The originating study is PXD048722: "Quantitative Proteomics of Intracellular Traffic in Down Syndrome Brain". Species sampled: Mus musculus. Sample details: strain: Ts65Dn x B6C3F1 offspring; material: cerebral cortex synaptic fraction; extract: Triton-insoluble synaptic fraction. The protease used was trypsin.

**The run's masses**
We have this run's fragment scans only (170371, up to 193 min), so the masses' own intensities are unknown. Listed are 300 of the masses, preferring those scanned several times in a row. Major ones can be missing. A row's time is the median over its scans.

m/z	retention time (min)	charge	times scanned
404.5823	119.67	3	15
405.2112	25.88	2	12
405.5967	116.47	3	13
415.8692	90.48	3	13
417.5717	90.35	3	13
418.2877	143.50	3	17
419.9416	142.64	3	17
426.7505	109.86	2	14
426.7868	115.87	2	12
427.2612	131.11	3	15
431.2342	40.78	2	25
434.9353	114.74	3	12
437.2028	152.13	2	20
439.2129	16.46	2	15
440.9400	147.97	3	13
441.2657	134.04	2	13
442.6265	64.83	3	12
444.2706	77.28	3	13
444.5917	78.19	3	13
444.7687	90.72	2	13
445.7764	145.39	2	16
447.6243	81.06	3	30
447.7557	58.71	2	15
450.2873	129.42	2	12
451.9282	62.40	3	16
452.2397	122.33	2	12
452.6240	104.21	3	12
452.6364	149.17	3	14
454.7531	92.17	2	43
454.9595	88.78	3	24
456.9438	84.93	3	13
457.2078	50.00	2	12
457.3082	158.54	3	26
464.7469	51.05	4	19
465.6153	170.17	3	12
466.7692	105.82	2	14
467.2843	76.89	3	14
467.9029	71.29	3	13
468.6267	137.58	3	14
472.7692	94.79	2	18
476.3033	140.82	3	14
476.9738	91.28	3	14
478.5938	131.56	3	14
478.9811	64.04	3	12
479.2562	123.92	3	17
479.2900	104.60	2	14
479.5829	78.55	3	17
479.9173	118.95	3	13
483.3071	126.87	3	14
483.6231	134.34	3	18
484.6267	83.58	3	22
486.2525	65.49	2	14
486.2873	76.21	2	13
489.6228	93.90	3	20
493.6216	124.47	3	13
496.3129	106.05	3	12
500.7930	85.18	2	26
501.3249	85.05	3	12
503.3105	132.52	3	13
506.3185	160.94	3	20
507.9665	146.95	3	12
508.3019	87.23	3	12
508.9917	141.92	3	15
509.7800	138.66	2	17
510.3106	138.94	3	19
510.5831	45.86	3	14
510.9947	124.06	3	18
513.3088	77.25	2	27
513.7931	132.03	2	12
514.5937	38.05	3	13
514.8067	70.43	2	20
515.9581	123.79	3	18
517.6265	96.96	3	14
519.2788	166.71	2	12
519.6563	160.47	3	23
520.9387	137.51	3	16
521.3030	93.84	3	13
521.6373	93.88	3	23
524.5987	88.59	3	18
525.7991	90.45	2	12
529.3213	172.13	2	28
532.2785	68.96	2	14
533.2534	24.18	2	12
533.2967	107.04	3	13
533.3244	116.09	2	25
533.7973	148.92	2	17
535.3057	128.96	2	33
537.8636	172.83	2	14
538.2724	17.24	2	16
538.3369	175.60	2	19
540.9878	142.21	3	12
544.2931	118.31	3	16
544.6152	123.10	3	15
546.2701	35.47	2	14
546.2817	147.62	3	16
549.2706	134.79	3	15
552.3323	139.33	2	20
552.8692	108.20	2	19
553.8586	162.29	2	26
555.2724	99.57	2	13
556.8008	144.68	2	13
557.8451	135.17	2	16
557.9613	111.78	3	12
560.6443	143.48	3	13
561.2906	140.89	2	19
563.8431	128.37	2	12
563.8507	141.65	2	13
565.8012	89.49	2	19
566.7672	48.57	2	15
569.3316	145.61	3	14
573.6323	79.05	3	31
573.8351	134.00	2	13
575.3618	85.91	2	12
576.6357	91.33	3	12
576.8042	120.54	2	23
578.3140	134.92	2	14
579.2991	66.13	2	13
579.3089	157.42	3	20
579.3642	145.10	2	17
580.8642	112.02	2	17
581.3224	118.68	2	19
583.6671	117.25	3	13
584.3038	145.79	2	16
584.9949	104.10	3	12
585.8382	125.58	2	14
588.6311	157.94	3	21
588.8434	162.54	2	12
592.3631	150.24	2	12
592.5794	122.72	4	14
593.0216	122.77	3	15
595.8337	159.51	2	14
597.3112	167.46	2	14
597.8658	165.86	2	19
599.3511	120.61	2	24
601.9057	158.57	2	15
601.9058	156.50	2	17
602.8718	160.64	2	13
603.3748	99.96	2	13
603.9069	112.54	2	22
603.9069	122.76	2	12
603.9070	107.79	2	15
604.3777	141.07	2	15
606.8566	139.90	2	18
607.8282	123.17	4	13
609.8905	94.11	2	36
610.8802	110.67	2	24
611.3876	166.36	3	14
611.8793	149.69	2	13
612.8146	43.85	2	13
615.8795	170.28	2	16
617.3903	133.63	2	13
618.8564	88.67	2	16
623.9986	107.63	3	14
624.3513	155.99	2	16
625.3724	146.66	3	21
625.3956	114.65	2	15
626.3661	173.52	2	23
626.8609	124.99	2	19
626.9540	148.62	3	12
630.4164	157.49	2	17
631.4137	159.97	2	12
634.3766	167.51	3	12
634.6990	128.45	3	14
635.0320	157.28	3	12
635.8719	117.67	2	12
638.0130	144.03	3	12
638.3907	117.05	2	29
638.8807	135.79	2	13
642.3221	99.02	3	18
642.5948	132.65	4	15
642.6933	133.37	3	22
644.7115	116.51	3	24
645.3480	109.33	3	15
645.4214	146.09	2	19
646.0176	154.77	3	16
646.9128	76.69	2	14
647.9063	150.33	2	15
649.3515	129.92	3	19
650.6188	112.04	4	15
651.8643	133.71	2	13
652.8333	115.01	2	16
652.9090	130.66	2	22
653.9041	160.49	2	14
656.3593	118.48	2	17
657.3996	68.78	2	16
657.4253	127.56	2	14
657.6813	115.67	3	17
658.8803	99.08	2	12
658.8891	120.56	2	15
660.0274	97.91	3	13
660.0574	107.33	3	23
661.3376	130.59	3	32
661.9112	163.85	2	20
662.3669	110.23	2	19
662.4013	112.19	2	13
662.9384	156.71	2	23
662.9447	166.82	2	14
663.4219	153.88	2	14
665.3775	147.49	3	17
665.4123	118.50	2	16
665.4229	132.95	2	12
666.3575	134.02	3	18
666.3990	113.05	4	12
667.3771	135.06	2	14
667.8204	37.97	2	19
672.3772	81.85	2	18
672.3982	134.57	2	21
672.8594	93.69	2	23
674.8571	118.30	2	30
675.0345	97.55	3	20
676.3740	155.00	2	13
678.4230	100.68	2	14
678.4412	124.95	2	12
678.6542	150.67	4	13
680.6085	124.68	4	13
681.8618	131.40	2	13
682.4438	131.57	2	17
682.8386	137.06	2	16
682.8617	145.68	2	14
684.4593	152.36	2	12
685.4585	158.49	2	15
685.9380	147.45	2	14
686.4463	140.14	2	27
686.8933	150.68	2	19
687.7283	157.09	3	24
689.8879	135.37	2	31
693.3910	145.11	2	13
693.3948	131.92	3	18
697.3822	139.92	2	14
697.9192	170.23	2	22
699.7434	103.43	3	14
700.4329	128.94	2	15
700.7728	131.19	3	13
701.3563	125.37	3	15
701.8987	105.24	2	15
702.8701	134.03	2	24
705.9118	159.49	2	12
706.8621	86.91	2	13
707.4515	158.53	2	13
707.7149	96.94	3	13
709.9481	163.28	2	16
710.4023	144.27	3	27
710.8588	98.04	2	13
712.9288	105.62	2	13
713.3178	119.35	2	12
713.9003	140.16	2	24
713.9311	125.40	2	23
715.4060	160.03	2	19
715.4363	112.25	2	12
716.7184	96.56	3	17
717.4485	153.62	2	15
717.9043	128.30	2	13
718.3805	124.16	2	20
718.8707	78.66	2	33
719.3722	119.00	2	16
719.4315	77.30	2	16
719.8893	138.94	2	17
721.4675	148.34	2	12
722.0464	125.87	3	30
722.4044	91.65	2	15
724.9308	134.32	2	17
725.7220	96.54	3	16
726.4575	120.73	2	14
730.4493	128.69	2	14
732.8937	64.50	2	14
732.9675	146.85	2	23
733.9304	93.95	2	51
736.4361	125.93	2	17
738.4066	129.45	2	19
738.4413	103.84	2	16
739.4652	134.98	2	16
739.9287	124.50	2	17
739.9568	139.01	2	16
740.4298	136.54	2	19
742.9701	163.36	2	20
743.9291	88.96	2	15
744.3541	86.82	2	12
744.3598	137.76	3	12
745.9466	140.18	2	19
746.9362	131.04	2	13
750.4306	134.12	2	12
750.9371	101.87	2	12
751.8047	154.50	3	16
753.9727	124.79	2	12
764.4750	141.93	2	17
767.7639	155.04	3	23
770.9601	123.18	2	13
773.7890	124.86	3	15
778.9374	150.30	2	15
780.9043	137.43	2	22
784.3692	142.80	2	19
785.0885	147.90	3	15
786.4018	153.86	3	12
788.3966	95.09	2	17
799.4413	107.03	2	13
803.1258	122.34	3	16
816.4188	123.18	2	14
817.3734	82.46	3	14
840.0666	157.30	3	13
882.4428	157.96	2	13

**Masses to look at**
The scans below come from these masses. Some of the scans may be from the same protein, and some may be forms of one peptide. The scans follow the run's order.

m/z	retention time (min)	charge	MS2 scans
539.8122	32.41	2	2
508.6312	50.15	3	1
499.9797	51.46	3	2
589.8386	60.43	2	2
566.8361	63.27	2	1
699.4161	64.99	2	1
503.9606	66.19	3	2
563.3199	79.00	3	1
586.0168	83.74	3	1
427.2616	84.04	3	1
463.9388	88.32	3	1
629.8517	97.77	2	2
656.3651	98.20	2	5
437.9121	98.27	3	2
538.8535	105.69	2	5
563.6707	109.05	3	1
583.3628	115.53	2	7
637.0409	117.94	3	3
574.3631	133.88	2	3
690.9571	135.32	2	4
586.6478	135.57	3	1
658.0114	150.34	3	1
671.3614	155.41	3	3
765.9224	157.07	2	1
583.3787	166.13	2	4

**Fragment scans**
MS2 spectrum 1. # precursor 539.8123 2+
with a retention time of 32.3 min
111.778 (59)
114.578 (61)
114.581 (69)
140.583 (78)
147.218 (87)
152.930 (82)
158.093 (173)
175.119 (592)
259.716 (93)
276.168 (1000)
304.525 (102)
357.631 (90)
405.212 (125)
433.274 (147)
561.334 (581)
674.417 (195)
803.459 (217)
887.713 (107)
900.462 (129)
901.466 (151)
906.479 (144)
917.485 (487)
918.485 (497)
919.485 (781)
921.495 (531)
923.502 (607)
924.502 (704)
Interpreted peaks: 175.12 y1+ +R; 276.17 y2+ +T; 405.21 y3+ +E; 433.27 b2+ +[TMTpro]-GA; 561.33 b3+ +Q; 674.42 b4+ +I; 803.46 b5+ +E; 158.09 y1-NH3+
Proposed sequence: [TMTpro]-GAQIETR
Est. probability: 98%
Protein: Ankyrin-1 (Ank1, Q02357)

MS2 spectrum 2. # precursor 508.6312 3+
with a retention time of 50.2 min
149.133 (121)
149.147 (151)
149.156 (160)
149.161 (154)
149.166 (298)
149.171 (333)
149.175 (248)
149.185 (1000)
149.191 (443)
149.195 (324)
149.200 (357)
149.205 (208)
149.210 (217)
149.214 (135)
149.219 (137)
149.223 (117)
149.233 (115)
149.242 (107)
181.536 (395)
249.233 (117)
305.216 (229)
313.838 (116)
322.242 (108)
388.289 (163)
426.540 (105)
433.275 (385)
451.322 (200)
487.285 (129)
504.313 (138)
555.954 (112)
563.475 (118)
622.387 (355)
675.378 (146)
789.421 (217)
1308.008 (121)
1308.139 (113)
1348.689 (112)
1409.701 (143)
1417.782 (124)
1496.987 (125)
Interpreted peaks: 451.32 y1+ +K[TMTpro]; 622.39 y3+ +GN; 433.28 b1+ +[TMTpro]-Q; 504.31 b2+ +A; 675.38 b4+ +NG; 789.42 b5+ +N; 487.29 b2-NH3+; 305.22 whole tag
Proposed sequence: [TMTpro]-QANGNLGNK[TMTpro]
Est. probability: 99%
Protein: Ankyrin-1 (Ank1, Q02357)

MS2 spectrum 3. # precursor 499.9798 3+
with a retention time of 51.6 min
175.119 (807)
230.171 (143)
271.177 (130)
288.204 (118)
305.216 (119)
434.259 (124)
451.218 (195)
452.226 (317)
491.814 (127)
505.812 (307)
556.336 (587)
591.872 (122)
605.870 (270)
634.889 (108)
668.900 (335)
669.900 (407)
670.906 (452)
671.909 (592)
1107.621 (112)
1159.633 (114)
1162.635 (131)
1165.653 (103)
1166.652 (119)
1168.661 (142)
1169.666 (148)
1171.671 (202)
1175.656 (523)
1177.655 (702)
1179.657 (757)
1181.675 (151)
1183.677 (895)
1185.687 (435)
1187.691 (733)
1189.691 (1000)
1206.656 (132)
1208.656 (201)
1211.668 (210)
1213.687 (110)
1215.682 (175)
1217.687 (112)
Interpreted peaks: 175.12 y1+ +R; 288.20 y2+ +I; 434.26 b1+ +[TMTpro]-E; 505.81 b4++ +SGK[TMTpro]; 556.34 b5++ +T; 605.87 b6++ +V; 271.18 y2-NH3+; 305.22 whole tag
Proposed sequence: [TMTpro]-ESGK[TMTpro]TVIR
Est. probability: 99%
Protein: Proteasome subunit alpha type-4 (Psma4, Q9R1P0)

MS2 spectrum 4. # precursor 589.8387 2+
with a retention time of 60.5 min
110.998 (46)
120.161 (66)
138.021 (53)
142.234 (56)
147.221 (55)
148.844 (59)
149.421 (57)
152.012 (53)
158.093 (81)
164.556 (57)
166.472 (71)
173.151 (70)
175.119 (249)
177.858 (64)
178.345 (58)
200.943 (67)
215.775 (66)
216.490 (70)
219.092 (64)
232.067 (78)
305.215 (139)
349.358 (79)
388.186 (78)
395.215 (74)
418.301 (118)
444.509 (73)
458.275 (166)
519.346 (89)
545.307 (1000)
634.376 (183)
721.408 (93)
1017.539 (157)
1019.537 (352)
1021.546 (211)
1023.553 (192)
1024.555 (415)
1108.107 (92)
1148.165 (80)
Interpreted peaks: 175.12 y1+ +R; 458.28 y4+ +PSV; 545.31 y5+ +S; 418.30 b1+ +[TMTpro]-I; 519.35 b2+ +T; 634.38 b3+ +D; 721.41 b4+ +S; 158.09 y1-NH3+; 305.22 whole tag
Proposed sequence: [TMTpro]-ITDSPSVR
Est. probability: 70%
Protein: Ankyrin-1 (Ank1, Q02357), if the peptide is right

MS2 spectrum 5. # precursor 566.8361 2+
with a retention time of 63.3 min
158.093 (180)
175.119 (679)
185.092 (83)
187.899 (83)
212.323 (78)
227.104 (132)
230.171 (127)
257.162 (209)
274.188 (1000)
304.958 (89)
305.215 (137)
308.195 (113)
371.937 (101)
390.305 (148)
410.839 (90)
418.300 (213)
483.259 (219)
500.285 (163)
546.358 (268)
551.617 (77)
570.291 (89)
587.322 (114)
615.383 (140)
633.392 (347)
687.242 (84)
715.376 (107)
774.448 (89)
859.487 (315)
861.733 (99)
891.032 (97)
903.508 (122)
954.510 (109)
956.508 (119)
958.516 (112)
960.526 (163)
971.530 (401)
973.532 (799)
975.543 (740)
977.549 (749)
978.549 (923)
Interpreted peaks: 175.12 y1+ +R; 274.19 y2+ +V; 500.29 y4+ +PE; 587.32 y5+ +S; 715.38 y6+ +Q; 418.30 b1+ +[TMTpro]-L; 546.36 b2+ +Q; 633.39 b3+ +S; 859.49 b5+ +PE; 158.09 y1-NH3+; 257.16 y2-NH3+; 483.26 y4-NH3+; 570.29 y5-NH3+; 615.38 b3-H2O+; 390.31 a1+; 185.09 internal-SP; 227.10 internal-PE; 305.22 whole tag
Proposed sequence: [TMTpro]-LQSPEVR
Est. probability: 98%
Protein: Metabotropic glutamate receptor 1 (Grm1, P97772) (or a close relative)

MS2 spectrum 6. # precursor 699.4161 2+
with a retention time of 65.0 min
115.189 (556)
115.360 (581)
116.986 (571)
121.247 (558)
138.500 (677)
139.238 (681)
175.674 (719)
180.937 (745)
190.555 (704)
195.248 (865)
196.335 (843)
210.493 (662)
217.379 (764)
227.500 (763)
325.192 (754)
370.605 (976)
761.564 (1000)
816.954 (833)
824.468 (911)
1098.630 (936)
Interpreted peaks: 824.47 y5+
Proposed sequence: [TMTpro]-TPASGTQK[TMTpro]
Est. probability: 60%
Protein: Protein SPT2 homolog (Spty2d1, Q68FG3), if the peptide is right

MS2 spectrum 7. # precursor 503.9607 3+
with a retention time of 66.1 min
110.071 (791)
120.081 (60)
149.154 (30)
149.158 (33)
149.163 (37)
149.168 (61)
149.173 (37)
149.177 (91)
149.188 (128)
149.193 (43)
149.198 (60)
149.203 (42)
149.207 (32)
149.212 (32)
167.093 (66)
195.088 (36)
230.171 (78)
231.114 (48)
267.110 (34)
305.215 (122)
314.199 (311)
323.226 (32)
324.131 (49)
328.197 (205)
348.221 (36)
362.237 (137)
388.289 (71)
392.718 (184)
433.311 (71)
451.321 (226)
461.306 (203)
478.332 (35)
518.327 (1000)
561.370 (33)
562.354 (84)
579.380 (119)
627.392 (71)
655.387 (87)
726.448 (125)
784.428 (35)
Interpreted peaks: 451.32 y1+ +K[TMTpro]; 579.38 y2+ +Q; 726.45 y3+ +F; 362.24 b1+ +[TMTpro]-G; 461.31 b2+ +V; 518.33 b3+ +G; 655.39 b4+ +H; 328.20 b4++; 784.43 b5+ +E; 392.72 b5++; 561.37 y2-H2O+; 562.35 y2-NH3+; 433.31 a2+; 627.39 a4+; 167.09 internal-GH-CO; 195.09 internal-GH; 267.11 internal-HE; 324.13 internal-GHE; 110.07 H immonium; 120.08 F immonium; 305.22 whole tag
Proposed sequence: [TMTpro]-GVGHEFQK[TMTpro]
Est. probability: 99%
Protein: Ral GTPase-activating protein subunit alpha-1 (Ralgapa1, Q6GYP7)

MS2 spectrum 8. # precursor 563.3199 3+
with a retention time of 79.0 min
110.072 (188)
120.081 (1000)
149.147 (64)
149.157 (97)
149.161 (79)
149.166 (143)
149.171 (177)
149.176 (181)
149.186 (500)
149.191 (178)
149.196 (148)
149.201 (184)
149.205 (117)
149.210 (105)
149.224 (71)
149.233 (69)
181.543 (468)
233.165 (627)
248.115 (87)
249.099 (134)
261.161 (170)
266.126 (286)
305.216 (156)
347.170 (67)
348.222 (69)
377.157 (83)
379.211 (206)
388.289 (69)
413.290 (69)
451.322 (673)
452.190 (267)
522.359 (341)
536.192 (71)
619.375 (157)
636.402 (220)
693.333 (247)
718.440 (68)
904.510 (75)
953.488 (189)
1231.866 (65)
Interpreted peaks: 451.32 y1+ +K[TMTpro]; 522.36 y2+ +A; 636.40 y3+ +N; 261.16 b2+ +FL; 953.49 b8+; 619.38 y3-NH3+; 718.44 y4-NH3+; 904.51 y6-NH3+; 233.17 a2+; 266.13 internal-QH; 379.21 internal-LQH; 452.19 internal-HQAD; 110.07 H immonium; 120.08 F immonium; 305.22 whole tag
Proposed sequence: FLLQHQADVNAK[TMTpro]
Est. probability: 90%
Protein: Ankyrin-1 (Ank1, Q02357)

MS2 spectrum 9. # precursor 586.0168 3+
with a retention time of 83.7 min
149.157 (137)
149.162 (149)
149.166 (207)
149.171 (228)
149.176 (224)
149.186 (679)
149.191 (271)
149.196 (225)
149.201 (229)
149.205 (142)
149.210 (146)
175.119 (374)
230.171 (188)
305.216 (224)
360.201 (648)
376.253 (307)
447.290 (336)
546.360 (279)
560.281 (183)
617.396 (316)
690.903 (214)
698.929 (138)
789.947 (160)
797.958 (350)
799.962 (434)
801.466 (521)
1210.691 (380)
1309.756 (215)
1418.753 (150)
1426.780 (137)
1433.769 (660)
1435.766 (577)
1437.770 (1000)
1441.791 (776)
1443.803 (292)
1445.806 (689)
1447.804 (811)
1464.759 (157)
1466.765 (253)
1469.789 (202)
Interpreted peaks: 175.12 y1+ +R; 360.20 y3+ +GQ; 560.28 y5+ +AE; 1210.69 y8+ +AFK[TMTpro]; 1309.76 y9+ +V; 690.90 y10++ +A; 376.25 b1+ +[TMTpro]-A; 447.29 b2+ +A; 546.36 b3+ +V; 617.40 b4+ +A; 698.93 b8++; 305.22 whole tag
Proposed sequence: [TMTpro]-AAVAFK[TMTpro]AEGQR
Est. probability: 99%
Protein: Tetratricopeptide repeat protein 9B (Ttc9b, Q9D6E4)

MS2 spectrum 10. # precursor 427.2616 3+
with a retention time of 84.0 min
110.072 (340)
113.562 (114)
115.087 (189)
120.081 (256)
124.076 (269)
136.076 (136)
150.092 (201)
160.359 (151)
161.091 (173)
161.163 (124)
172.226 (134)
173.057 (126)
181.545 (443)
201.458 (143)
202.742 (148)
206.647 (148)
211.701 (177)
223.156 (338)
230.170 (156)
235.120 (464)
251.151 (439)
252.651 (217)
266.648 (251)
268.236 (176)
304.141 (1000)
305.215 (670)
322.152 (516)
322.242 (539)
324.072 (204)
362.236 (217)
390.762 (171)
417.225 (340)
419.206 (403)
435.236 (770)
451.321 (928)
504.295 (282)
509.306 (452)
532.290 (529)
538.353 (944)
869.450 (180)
Interpreted peaks: 451.32 y1+ +K[TMTpro]; 538.35 y2+ +S; 322.15 b3+ +SPH; 435.24 b4+ +L; 532.29 b5+ +P; 266.65 b5++; 304.14 b3-H2O+; 417.23 b4-H2O+; 504.30 a5+; 223.16 internal-HL-CO; 235.12 internal-PH; 251.15 internal-HL; 110.07 H immonium; 305.22 whole tag
Proposed sequence: SPHLPPLSK[TMTpro]
Est. probability: 99%
Protein: OCIA domain-containing protein 2 (Ociad2, Q9D8W7)

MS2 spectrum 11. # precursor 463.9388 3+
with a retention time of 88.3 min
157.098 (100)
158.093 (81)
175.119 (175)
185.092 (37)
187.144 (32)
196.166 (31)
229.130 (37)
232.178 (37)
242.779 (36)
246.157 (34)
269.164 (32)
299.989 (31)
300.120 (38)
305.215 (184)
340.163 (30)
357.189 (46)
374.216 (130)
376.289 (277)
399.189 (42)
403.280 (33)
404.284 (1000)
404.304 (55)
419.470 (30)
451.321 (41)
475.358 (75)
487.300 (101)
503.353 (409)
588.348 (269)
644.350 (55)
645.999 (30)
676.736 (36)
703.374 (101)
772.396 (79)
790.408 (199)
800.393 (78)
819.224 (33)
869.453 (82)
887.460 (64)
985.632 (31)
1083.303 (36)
Interpreted peaks: 175.12 y1+ +R; 246.16 y2+ +A; 374.22 y3+ +Q; 487.30 y4+ +L; 588.35 y5+ +T; 703.37 y6+ +D; 790.41 y7+ +S; 887.46 y8+ +P; 404.28 b1+ +[TMTpro]-V; 503.35 b2+ +V; 158.09 y1-NH3+; 229.13 y2-NH3+; 357.19 y3-NH3+; 772.40 y7-H2O+; 869.45 y8-H2O+; 376.29 a1+; 475.36 a2+; 157.10 internal-PS-CO; 185.09 internal-PS; 300.12 internal-PSD; 399.19 internal-VPSD; 305.22 whole tag
Proposed sequence: [TMTpro]-VVPSDTLQAR
Est. probability: 99%
Protein: Metabotropic glutamate receptor 1 (Grm1, P97772)

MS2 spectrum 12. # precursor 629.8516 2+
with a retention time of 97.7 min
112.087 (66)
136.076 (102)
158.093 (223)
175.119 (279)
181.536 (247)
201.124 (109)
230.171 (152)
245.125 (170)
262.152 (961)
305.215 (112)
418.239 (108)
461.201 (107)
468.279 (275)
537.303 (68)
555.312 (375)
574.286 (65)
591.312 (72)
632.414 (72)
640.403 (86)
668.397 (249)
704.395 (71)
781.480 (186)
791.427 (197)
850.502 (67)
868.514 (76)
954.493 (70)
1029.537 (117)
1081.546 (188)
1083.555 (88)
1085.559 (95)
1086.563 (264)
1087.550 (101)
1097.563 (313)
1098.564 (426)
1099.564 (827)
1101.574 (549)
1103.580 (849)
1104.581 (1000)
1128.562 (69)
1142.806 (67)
Interpreted peaks: 175.12 y1+ +R; 262.15 y2+ +S; 591.31 y5+ +LSE; 704.40 y6+ +I; 791.43 y7+ +S; 468.28 b1+ +[TMTpro]-Y; 555.31 b2+ +S; 668.40 b3+ +I; 781.48 b4+ +L; 868.51 b5+ +S; 158.09 y1-NH3+; 245.13 y2-NH3+; 461.20 y4-NH3+; 574.29 y5-NH3+; 537.30 b2-H2O+; 850.50 b5-H2O+; 640.40 a3+; 112.09 R-NH3 immonium; 136.08 Y immonium; 305.22 whole tag
Proposed sequence: [TMTpro]-YSILSESR
Est. probability: 99%
Protein: Ankyrin-1 (Ank1, Q02357)

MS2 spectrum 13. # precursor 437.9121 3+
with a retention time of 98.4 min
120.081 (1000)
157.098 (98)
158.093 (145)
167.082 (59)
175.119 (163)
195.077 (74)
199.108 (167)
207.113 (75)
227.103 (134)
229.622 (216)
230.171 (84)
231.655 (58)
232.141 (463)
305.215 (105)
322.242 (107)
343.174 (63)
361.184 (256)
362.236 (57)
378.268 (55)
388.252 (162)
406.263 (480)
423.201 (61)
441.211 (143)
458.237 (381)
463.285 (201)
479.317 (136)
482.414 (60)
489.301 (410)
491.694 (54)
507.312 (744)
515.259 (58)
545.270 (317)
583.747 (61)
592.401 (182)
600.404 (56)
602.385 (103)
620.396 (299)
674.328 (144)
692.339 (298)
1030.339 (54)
Interpreted peaks: 175.12 y1+ +R; 232.14 y2+ +G; 361.18 y3+ +E; 458.24 y4+ +P; 229.62 y4++; 545.27 y5+ +S; 692.34 y6+ +F; 406.26 b1+ +[TMTpro]-T; 507.31 b2+ +T; 620.40 b3+ +I; 158.09 y1-NH3+; 343.17 y3-H2O+; 441.21 y4-NH3+; 674.33 y6-H2O+; 489.30 b2-H2O+; 602.39 b3-H2O+; 378.27 a1+; 479.32 a2+; 592.40 a3+; 199.11 internal-PE-CO; 227.10 internal-PE; 120.08 F immonium; 305.22 whole tag
Proposed sequence: [TMTpro]-TTIFSPEGR
Est. probability: 99%
Protein: Proteasome subunit alpha type-4 (Psma4, Q9R1P0)

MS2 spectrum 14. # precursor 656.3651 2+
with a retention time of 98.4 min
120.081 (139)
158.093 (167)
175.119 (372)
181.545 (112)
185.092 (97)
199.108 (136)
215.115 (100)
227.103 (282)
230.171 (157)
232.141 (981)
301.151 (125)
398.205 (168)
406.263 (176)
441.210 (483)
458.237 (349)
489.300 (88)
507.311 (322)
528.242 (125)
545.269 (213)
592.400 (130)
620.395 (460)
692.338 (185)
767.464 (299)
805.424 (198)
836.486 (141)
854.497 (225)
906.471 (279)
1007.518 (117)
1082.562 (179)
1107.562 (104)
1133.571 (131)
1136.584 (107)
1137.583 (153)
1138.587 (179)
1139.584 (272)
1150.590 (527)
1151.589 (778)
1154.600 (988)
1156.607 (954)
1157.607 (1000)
The same neutral mass as scan 13, in a different charge state and at about the same time. The peaks in common include that scan's b1+, b2+, b3+, y1+, y2+, y4+, y5+ and y6+.
Interpreted peaks: 175.12 y1+ +R; 232.14 y2+ +G; 458.24 y4+ +PE; 545.27 y5+ +S; 692.34 y6+ +F; 805.42 y7+ +I; 906.47 y8+ +T; 406.26 b1+ +[TMTpro]-T; 507.31 b2+ +T; 620.40 b3+ +I; 767.46 b4+ +F; 854.50 b5+ +S; 158.09 y1-NH3+; 215.12 y2-NH3+; 441.21 y4-NH3+; 528.24 y5-NH3+; 489.30 b2-H2O+; 836.49 b5-H2O+; 592.40 a3+; 185.09 internal-SP; 199.11 internal-PE-CO; 227.10 internal-PE; 120.08 F immonium
Proposed sequence: [TMTpro]-TTIFSPEGR
Est. probability: 99%
Protein: Proteasome subunit alpha type-4 (Psma4, Q9R1P0)

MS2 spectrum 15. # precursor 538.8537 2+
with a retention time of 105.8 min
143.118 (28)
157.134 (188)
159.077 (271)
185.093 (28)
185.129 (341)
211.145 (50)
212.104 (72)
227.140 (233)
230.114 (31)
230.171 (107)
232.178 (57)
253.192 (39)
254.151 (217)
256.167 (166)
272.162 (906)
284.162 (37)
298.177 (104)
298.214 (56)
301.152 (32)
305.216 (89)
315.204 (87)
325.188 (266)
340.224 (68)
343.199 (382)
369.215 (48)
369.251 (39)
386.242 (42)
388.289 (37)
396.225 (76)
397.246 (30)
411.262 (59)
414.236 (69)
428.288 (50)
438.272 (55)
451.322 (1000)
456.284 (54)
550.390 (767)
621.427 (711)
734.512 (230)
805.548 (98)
Interpreted peaks: 451.32 y1+ +K[TMTpro]; 550.39 y2+ +V; 621.43 y3+ +A; 734.51 y4+ +L; 805.55 y5+ +A; 159.08 b2+ +SA; 272.16 b3+ +L; 343.20 b4+ +A; 456.28 b5+ +L; 254.15 b3-H2O+; 325.19 b4-H2O+; 438.27 b5-H2O+; 315.20 a4+; 428.29 a5+; 157.13 internal-AL-CO; 185.13 internal-AL; 256.17 internal-ALA; 298.21 internal-LAL; 369.25 internal-ALAL; 305.22 whole tag
Proposed sequence: SALALAVK[TMTpro]
Est. probability: 99%
Protein: Proteasome subunit alpha type-4 (Psma4, Q9R1P0)

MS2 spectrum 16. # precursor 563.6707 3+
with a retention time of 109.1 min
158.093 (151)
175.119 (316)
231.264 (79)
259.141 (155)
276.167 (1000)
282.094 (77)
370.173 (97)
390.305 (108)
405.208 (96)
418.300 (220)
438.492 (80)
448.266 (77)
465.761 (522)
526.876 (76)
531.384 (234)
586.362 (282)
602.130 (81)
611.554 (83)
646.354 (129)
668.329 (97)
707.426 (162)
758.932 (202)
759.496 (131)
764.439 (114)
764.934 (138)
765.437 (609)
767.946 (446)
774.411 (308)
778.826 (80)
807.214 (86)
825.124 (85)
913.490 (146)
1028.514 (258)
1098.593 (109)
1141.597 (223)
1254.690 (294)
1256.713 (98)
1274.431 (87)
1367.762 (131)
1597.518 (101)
Against scan 1, this peptide measures about 610.38 Da heavier. Recurring here: that scan's y1+, y2+ and y3+.
Interpreted peaks: 175.12 y1+ +R; 276.17 y2+ +T; 405.21 y3+ +E; 646.35 y5+ +QI; 774.41 y7+ +GA; 465.76 y8++ +R; 418.30 b1+ +[TMTpro]-L; 531.38 b2+ +L; 759.50 b4+ +LD; 586.36 b8++; 707.43 b10++ +IE; 158.09 y1-NH3+; 259.14 y2-NH3+; 913.49 y8-NH3+; 1028.51 y9-NH3+; 1141.60 y10-NH3+; 1254.69 y11-NH3+; 390.31 a1+
Proposed sequence: [TMTpro]-LLLDRGAQIETR
Est. probability: 99%
Protein: Ankyrin-1 (Ank1, Q02357)

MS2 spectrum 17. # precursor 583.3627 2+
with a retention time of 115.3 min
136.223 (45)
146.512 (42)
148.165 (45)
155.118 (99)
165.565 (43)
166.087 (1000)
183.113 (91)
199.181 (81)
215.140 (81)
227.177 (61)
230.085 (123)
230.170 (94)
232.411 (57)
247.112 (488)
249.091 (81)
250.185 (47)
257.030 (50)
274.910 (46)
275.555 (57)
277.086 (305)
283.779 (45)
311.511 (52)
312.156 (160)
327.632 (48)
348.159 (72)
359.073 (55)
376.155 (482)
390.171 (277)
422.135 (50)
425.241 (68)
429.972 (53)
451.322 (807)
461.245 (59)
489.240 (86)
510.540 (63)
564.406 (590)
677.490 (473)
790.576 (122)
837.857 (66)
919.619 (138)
Interpreted peaks: 451.32 y1+ +K[TMTpro]; 564.41 y2+ +L; 677.49 y3+ +L; 790.58 y4+ +L; 919.62 y5+ +E; 247.11 b2+ +VM[Oxidation]; 376.16 b3+ +E; 489.24 b4+ +L; 183.11 b2-CH4SO+; 312.16 b3-CH4SO+; 425.24 b4-CH4SO+; 348.16 a3+; 461.25 a4+; 199.18 internal-LL-CO; 227.18 internal-LL; 249.09 internal-M[Oxidation]E-CO; 277.09 internal-M[Oxidation]E; 390.17 internal-M[Oxidation]EL
Proposed sequence: VM[Oxidation]ELLLK[TMTpro]
Est. probability: 98%
Protein: Ankyrin-1 (Ank1, Q02357) (or a close relative)

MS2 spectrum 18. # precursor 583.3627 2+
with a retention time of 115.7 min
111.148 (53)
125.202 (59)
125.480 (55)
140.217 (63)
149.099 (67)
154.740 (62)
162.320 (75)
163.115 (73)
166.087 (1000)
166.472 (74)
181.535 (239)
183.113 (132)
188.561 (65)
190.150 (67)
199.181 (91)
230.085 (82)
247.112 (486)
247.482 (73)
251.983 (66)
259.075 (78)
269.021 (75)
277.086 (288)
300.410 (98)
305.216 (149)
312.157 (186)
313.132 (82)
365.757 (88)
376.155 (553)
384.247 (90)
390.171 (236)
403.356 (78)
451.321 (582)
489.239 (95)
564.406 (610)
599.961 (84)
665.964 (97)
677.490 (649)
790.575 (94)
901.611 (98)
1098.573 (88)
Same precursor as scan 17 and at about the same time. The peaks in common include that scan's b2+, b3+, b4+, y1+, y2+, y3+ and y4+.
Interpreted peaks: 451.32 y1+ +K[TMTpro]; 564.41 y2+ +L; 677.49 y3+ +L; 790.58 y4+ +L; 247.11 b2+ +VM[Oxidation]; 376.16 b3+ +E; 489.24 b4+ +L; 901.61 y5-H2O+; 183.11 b2-CH4SO+; 312.16 b3-CH4SO+; 259.08 internal-M[Oxidation]E-H2O; 277.09 internal-M[Oxidation]E; 390.17 internal-M[Oxidation]EL; 305.22 whole tag
Proposed sequence: VM[Oxidation]ELLLK[TMTpro]
Est. probability: 98%
Protein: Ankyrin-1 (Ank1, Q02357) (or a close relative)

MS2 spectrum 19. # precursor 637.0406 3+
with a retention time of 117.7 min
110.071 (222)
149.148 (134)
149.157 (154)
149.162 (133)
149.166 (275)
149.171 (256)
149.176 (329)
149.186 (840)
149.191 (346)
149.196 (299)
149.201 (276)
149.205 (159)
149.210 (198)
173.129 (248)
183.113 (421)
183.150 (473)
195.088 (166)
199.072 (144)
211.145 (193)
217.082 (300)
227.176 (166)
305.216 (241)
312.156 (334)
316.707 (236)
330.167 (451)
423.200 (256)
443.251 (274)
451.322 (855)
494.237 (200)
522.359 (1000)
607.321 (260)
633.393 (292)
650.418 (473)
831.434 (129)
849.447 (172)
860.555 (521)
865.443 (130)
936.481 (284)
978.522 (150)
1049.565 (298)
Interpreted peaks: 451.32 y1+ +K[TMTpro]; 522.36 y2+ +A; 650.42 y3+ +Q; 860.56 y5+ +PI; 330.17 b3+ +ISE; 443.25 b4+ +I; 978.52 b9+; 1049.57 b10+ +A; 633.39 y3-NH3+; 183.11 b2-H2O+; 312.16 b3-H2O+; 173.13 a2+; 183.15 internal-PI-CO; 195.09 internal-HG; 199.07 internal-SE-H2O; 211.15 internal-PI; 217.08 internal-SE; 227.18 internal-IL; 423.20 internal-LDHG; 110.07 H immonium; 305.22 whole tag
Proposed sequence: ISEILLDHGAPIQAK[TMTpro]
Est. probability: 99%
Protein: Ankyrin-1 (Ank1, Q02357)

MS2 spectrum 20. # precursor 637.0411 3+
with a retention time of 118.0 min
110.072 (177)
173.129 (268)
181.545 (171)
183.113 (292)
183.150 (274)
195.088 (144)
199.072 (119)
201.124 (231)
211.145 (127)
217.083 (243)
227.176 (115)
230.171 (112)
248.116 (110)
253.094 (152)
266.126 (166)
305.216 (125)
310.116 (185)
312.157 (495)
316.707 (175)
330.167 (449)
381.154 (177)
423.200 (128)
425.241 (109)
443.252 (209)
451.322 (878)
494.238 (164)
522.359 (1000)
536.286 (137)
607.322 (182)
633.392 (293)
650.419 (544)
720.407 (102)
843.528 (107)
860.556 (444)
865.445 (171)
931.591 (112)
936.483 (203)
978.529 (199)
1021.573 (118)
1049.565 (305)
The same precursor as scan 19 and at about the same time. The peaks in common include scan 19's b3+, b4+, b9+, b10+, y1+, y2+, y3+ and y5+.
Interpreted peaks: 451.32 y1+ +K[TMTpro]; 522.36 y2+ +A; 650.42 y3+ +Q; 860.56 y5+ +PI; 931.59 y6+ +A; 201.12 b2+ +IS; 330.17 b3+ +E; 443.25 b4+ +I; 978.53 b9+; 1049.57 b10+ +A; 633.39 y3-NH3+; 843.53 y5-NH3+; 183.11 b2-H2O+; 312.16 b3-H2O+; 425.24 b4-H2O+; 173.13 a2+; 1021.57 a10+; 183.15 internal-PI-CO; 195.09 internal-HG; 199.07 internal-SE-H2O; 211.15 internal-PI; 217.08 internal-SE; 227.18 internal-IL; 253.09 internal-DH; 266.13 internal-HGA; 310.12 internal-DHG; 381.15 internal-DHGA; 423.20 internal-LDHG; 110.07 H immonium; 305.22 whole tag
Proposed sequence: ISEILLDHGAPIQAK[TMTpro]
Est. probability: 99%
Protein: Ankyrin-1 (Ank1, Q02357)

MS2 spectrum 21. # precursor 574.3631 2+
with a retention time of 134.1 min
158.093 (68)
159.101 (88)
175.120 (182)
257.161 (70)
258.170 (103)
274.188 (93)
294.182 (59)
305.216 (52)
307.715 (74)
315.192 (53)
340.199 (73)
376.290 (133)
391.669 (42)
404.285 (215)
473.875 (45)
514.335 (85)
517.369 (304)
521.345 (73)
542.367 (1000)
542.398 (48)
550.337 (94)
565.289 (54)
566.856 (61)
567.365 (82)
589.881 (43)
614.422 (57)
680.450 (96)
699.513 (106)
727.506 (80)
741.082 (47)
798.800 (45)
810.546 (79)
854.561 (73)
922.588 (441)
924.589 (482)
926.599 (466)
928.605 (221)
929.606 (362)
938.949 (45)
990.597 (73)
Interpreted peaks: 175.12 y1+ +R; 274.19 y2+ +V; 404.29 b1+ +[TMTpro]-V; 517.37 b2+ +L; 614.42 b3+ +P; 727.51 b4+ +I; 158.09 y1-NH3+; 257.16 y2-NH3+; 567.37 y5-CH4SO+; 680.45 y6-CH4SO+; 810.55 b5-CH4SO+; 376.29 a1+; 699.51 a4+; 542.37 prec-CH4SO++; 305.22 whole tag
Proposed sequence: [TMTpro]-VLPIM[Oxidation]VR
Est. probability: 99%
Protein: Ral GTPase-activating protein subunit alpha-1 (Ralgapa1, Q6GYP7)

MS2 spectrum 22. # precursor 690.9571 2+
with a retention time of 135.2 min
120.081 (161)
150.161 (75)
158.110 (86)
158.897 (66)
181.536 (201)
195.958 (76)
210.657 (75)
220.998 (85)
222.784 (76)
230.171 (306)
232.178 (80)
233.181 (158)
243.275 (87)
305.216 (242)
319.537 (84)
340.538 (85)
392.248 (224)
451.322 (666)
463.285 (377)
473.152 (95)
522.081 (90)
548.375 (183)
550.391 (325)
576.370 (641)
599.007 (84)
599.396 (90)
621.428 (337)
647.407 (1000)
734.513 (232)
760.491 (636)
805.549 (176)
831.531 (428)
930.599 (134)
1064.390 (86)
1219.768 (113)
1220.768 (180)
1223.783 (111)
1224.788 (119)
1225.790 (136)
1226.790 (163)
Compared with scan 15, this peptide measures about 304.21 Da heavier. The peaks in common include scan 15's y1+, y2+, y3+, y4+ and y5+. Shifted by that mass: scan 15's b2+ to 463.29, b3+ to 576.37, b4+ to 647.41, b5+ to 760.49.
Interpreted peaks: 451.32 y1+ +K[TMTpro]; 550.39 y2+ +V; 621.43 y3+ +A; 734.51 y4+ +L; 805.55 y5+ +A; 392.25 b1+ +[TMTpro]-S; 463.29 b2+ +A; 576.37 b3+ +L; 647.41 b4+ +A; 760.49 b5+ +L; 831.53 b6+ +A; 930.60 b7+ +V; 548.38 a3+; 305.22 whole tag
Proposed sequence: [TMTpro]-SALALAVK[TMTpro]
Est. probability: 99%
Protein: Proteasome subunit alpha type-4 (Psma4, Q9R1P0)

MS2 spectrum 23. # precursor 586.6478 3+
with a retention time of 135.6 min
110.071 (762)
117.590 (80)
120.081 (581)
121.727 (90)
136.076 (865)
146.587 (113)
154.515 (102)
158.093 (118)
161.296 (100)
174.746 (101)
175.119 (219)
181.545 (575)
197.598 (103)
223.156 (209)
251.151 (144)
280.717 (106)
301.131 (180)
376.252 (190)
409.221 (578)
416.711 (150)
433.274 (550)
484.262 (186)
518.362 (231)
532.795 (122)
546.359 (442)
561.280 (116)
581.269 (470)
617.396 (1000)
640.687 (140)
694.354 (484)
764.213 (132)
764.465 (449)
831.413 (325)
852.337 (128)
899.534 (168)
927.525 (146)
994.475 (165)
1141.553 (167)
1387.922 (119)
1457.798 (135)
Interpreted peaks: 175.12 y1+ +R; 409.22 y3+ +YA; 581.27 y5+ +GD; 694.35 y6+ +L; 831.41 y7+ +H; 994.48 y8+ +Y; 1141.55 y9+ +F; 376.25 b1+ +[TMTpro]-A; 433.27 b2+ +G; 546.36 b3+ +I; 617.40 b4+ +A; 764.47 b5+ +F; 927.53 b6+ +Y; 532.80 b7++ +H; 158.09 y1-NH3+; 518.36 a3+; 899.53 a6+; 223.16 internal-HL-CO; 251.15 internal-HL; 301.13 internal-YH; 561.28 internal-FYHL; 110.07 H immonium; 120.08 F immonium; 136.08 Y immonium
Proposed sequence: [TMTpro]-AGIAFYHLGDYAR
Est. probability: 99%
Protein: Tetratricopeptide repeat protein 9B (Ttc9b, Q9D6E4)

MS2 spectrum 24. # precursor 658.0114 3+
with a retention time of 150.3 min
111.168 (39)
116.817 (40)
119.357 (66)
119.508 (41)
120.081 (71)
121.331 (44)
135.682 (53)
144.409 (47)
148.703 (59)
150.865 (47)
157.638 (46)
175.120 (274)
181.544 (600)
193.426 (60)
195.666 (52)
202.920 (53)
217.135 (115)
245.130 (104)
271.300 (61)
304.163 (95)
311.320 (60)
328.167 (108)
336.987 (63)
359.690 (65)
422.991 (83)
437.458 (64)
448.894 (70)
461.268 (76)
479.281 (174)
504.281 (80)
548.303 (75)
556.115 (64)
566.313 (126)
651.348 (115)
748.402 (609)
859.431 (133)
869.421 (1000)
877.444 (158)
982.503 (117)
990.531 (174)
Interpreted peaks: 175.12 y1+ +R; 304.16 y2+ +E; 504.28 y4+ +TV; 651.35 y5+ +F; 748.40 y6+ +P; 877.44 y7+ +E; 990.53 y8+ +L; 479.28 b2+ +[TMTpro]-SS; 566.31 b3+ +S; 869.42 b6+ +TSD; 982.50 b7+ +I; 859.43 y7-H2O+; 461.27 b2-H2O+; 548.30 b3-H2O+; 217.14 internal-PF-CO; 245.13 internal-PF; 120.08 F immonium
Proposed sequence: [TMTpro]-SSSTSDILEPFTVER
Est. probability: 99%
Protein: Ral GTPase-activating protein subunit alpha-1 (Ralgapa1, Q6GYP7)

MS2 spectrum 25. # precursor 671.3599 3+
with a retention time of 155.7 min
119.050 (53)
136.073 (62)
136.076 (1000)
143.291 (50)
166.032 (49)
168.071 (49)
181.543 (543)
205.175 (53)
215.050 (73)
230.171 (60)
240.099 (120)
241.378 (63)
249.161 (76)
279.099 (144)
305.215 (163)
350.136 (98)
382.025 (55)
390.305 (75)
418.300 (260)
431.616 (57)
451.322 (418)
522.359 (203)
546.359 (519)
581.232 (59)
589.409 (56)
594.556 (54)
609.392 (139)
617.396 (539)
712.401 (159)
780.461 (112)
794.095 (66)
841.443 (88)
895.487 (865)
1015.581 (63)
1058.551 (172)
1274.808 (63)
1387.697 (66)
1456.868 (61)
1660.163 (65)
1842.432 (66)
Interpreted peaks: 451.32 y1+ +K[TMTpro]; 522.36 y2+ +A; 609.39 y3+ +S; 712.40 y4+ +C; 841.44 y5+ +E; 418.30 b1+ +[TMTpro]-I; 546.36 b2+ +Q; 617.40 b3+ +A; 780.46 b4+ +Y; 895.49 b5+ +D; 1058.55 b6+ +Y; 390.31 a1+; 279.10 internal-YD; 350.14 internal-AYD; 136.08 Y immonium; 305.22 whole tag
Proposed sequence: [TMTpro]-IQAYDYLECSAK[TMTpro]
Est. probability: 99%
Protein: Rho-related GTP-binding protein RhoB (Rhob, P62746)

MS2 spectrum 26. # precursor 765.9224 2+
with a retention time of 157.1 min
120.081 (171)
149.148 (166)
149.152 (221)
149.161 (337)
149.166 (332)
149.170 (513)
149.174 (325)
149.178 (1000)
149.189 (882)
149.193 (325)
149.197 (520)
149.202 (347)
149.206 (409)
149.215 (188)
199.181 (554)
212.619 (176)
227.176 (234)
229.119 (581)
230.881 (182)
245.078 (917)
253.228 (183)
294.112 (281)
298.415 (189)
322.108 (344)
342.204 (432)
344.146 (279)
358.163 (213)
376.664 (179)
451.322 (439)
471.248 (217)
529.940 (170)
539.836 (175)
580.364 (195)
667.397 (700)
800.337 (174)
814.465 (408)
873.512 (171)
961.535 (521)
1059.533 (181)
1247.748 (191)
Interpreted peaks: 451.32 y1+ +K[TMTpro]; 580.36 y2+ +E; 667.40 y3+ +S; 814.47 y4+ +F; 961.54 y5+ +F; 227.18 b2+ +LL; 342.20 b3+ +D; 471.25 b4+ +E; 199.18 a2+; 344.15 internal-DEV; 358.16 internal-LDE; 120.08 F immonium
Proposed sequence: LLDEVFFSEK[TMTpro]
Est. probability: 99%
Protein: Proteasome subunit alpha type-4 (Psma4, Q9R1P0)

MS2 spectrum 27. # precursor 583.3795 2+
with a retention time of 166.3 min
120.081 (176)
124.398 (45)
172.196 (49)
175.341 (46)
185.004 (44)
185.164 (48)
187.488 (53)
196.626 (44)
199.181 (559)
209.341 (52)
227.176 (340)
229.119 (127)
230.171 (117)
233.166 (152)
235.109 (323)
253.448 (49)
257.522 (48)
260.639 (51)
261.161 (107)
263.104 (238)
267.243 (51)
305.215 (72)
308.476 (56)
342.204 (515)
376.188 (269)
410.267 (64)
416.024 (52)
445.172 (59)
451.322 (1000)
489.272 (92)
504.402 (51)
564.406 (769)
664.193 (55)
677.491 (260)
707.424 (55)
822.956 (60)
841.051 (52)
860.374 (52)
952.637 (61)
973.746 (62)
Interpreted peaks: 451.32 y1+ +K[TMTpro]; 564.41 y2+ +I; 677.49 y3+ +L; 227.18 b2+ +LL; 342.20 b3+ +D; 489.27 b4+ +F; 199.18 a2+; 229.12 internal-LD; 233.17 internal-FL-CO; 235.11 internal-DF-CO; 261.16 internal-FL; 263.10 internal-DF; 376.19 internal-LDF; 120.08 F immonium; 305.22 whole tag
Proposed sequence: LLDFLIK[TMTpro]
Est. probability: 30%
Alternatives: LLDFILK[TMTpro] (30%); IIDFIIK[TMTpro] (30%)
These differ only by I and L, which have the same mass.
Protein: Metabotropic glutamate receptor 1 (Grm1, P97772)

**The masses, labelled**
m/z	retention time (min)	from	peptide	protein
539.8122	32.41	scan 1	[TMTpro]-GAQIETR	Ank1
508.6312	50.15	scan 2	[TMTpro]-QANGNLGNK[TMTpro]	Ank1
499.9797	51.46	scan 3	[TMTpro]-ESGK[TMTpro]TVIR	Psma4
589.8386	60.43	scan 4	[TMTpro]-ITDSPSVR (uncertain)	Ank1, if the peptide is right
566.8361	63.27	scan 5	[TMTpro]-LQSPEVR	Grm1 (or a close relative)
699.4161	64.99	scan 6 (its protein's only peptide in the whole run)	[TMTpro]-TPASGTQK[TMTpro] (uncertain)	Spty2d1, if the peptide is right (rests on one peptide)
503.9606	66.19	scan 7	[TMTpro]-GVGHEFQK[TMTpro]	Ralgapa1
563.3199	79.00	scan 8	FLLQHQADVNAK[TMTpro]	Ank1
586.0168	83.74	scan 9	[TMTpro]-AAVAFK[TMTpro]AEGQR	Ttc9b
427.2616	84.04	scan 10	SPHLPPLSK[TMTpro]	Ociad2
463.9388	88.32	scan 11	[TMTpro]-VVPSDTLQAR	Grm1
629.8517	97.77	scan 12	[TMTpro]-YSILSESR	Ank1
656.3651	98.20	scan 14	[TMTpro]-TTIFSPEGR	Psma4
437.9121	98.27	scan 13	[TMTpro]-TTIFSPEGR	Psma4
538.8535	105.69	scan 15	SALALAVK[TMTpro]	Psma4
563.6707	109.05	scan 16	[TMTpro]-LLLDRGAQIETR	Ank1
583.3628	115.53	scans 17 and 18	VM[Oxidation]ELLLK[TMTpro]	Ank1 (or a close relative)
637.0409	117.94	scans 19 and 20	ISEILLDHGAPIQAK[TMTpro]	Ank1
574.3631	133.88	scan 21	[TMTpro]-VLPIM[Oxidation]VR	Ralgapa1
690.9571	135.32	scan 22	[TMTpro]-SALALAVK[TMTpro]	Psma4
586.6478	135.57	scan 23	[TMTpro]-AGIAFYHLGDYAR	Ttc9b
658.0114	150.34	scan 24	[TMTpro]-SSSTSDILEPFTVER	Ralgapa1
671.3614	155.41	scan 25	[TMTpro]-IQAYDYLECSAK[TMTpro]	Rhob
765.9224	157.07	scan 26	LLDEVFFSEK[TMTpro]	Psma4
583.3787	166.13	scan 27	LLDFLIK[TMTpro] (I or L uncertain)	Grm1

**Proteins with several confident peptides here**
- Scans 1, 2, 8, 12, 16, 17, 18, 19 and 20: 7 peptides of Ankyrin-1 (Ank1, Q02357). These scans cover residues 253-264, 283-297, 382-388, 654-662, 715-726 and 1382-1389 of its 1862 residues. 1 of the peptides could also come from a close relative. Scan 4 may belong here too.
- Scans 3, 13, 14, 15, 22 and 26: 4 peptides of Proteasome subunit alpha type-4 (Psma4, Q9R1P0). These scans cover residues 9-17, 55-64, 188-195 and 219-226 of its 261 residues.
- Scans 5, 11 and 27: 3 peptides of Metabotropic glutamate receptor 1 (Grm1, P97772). These scans cover residues 204-213, 342-348 and 450-456 of its 1199 residues. 1 of the peptides could also come from a close relative.
- Scans 7, 21 and 24: 3 peptides of Ral GTPase-activating protein subunit alpha-1 (Ralgapa1, Q6GYP7). These scans cover residues 701-708, 794-808 and 1966-1972 of its 2035 residues.
- Scans 9 and 23: 2 peptides of Tetratricopeptide repeat protein 9B (Ttc9b, Q9D6E4). These scans cover residues 62-72 and 175-187 of its 239 residues.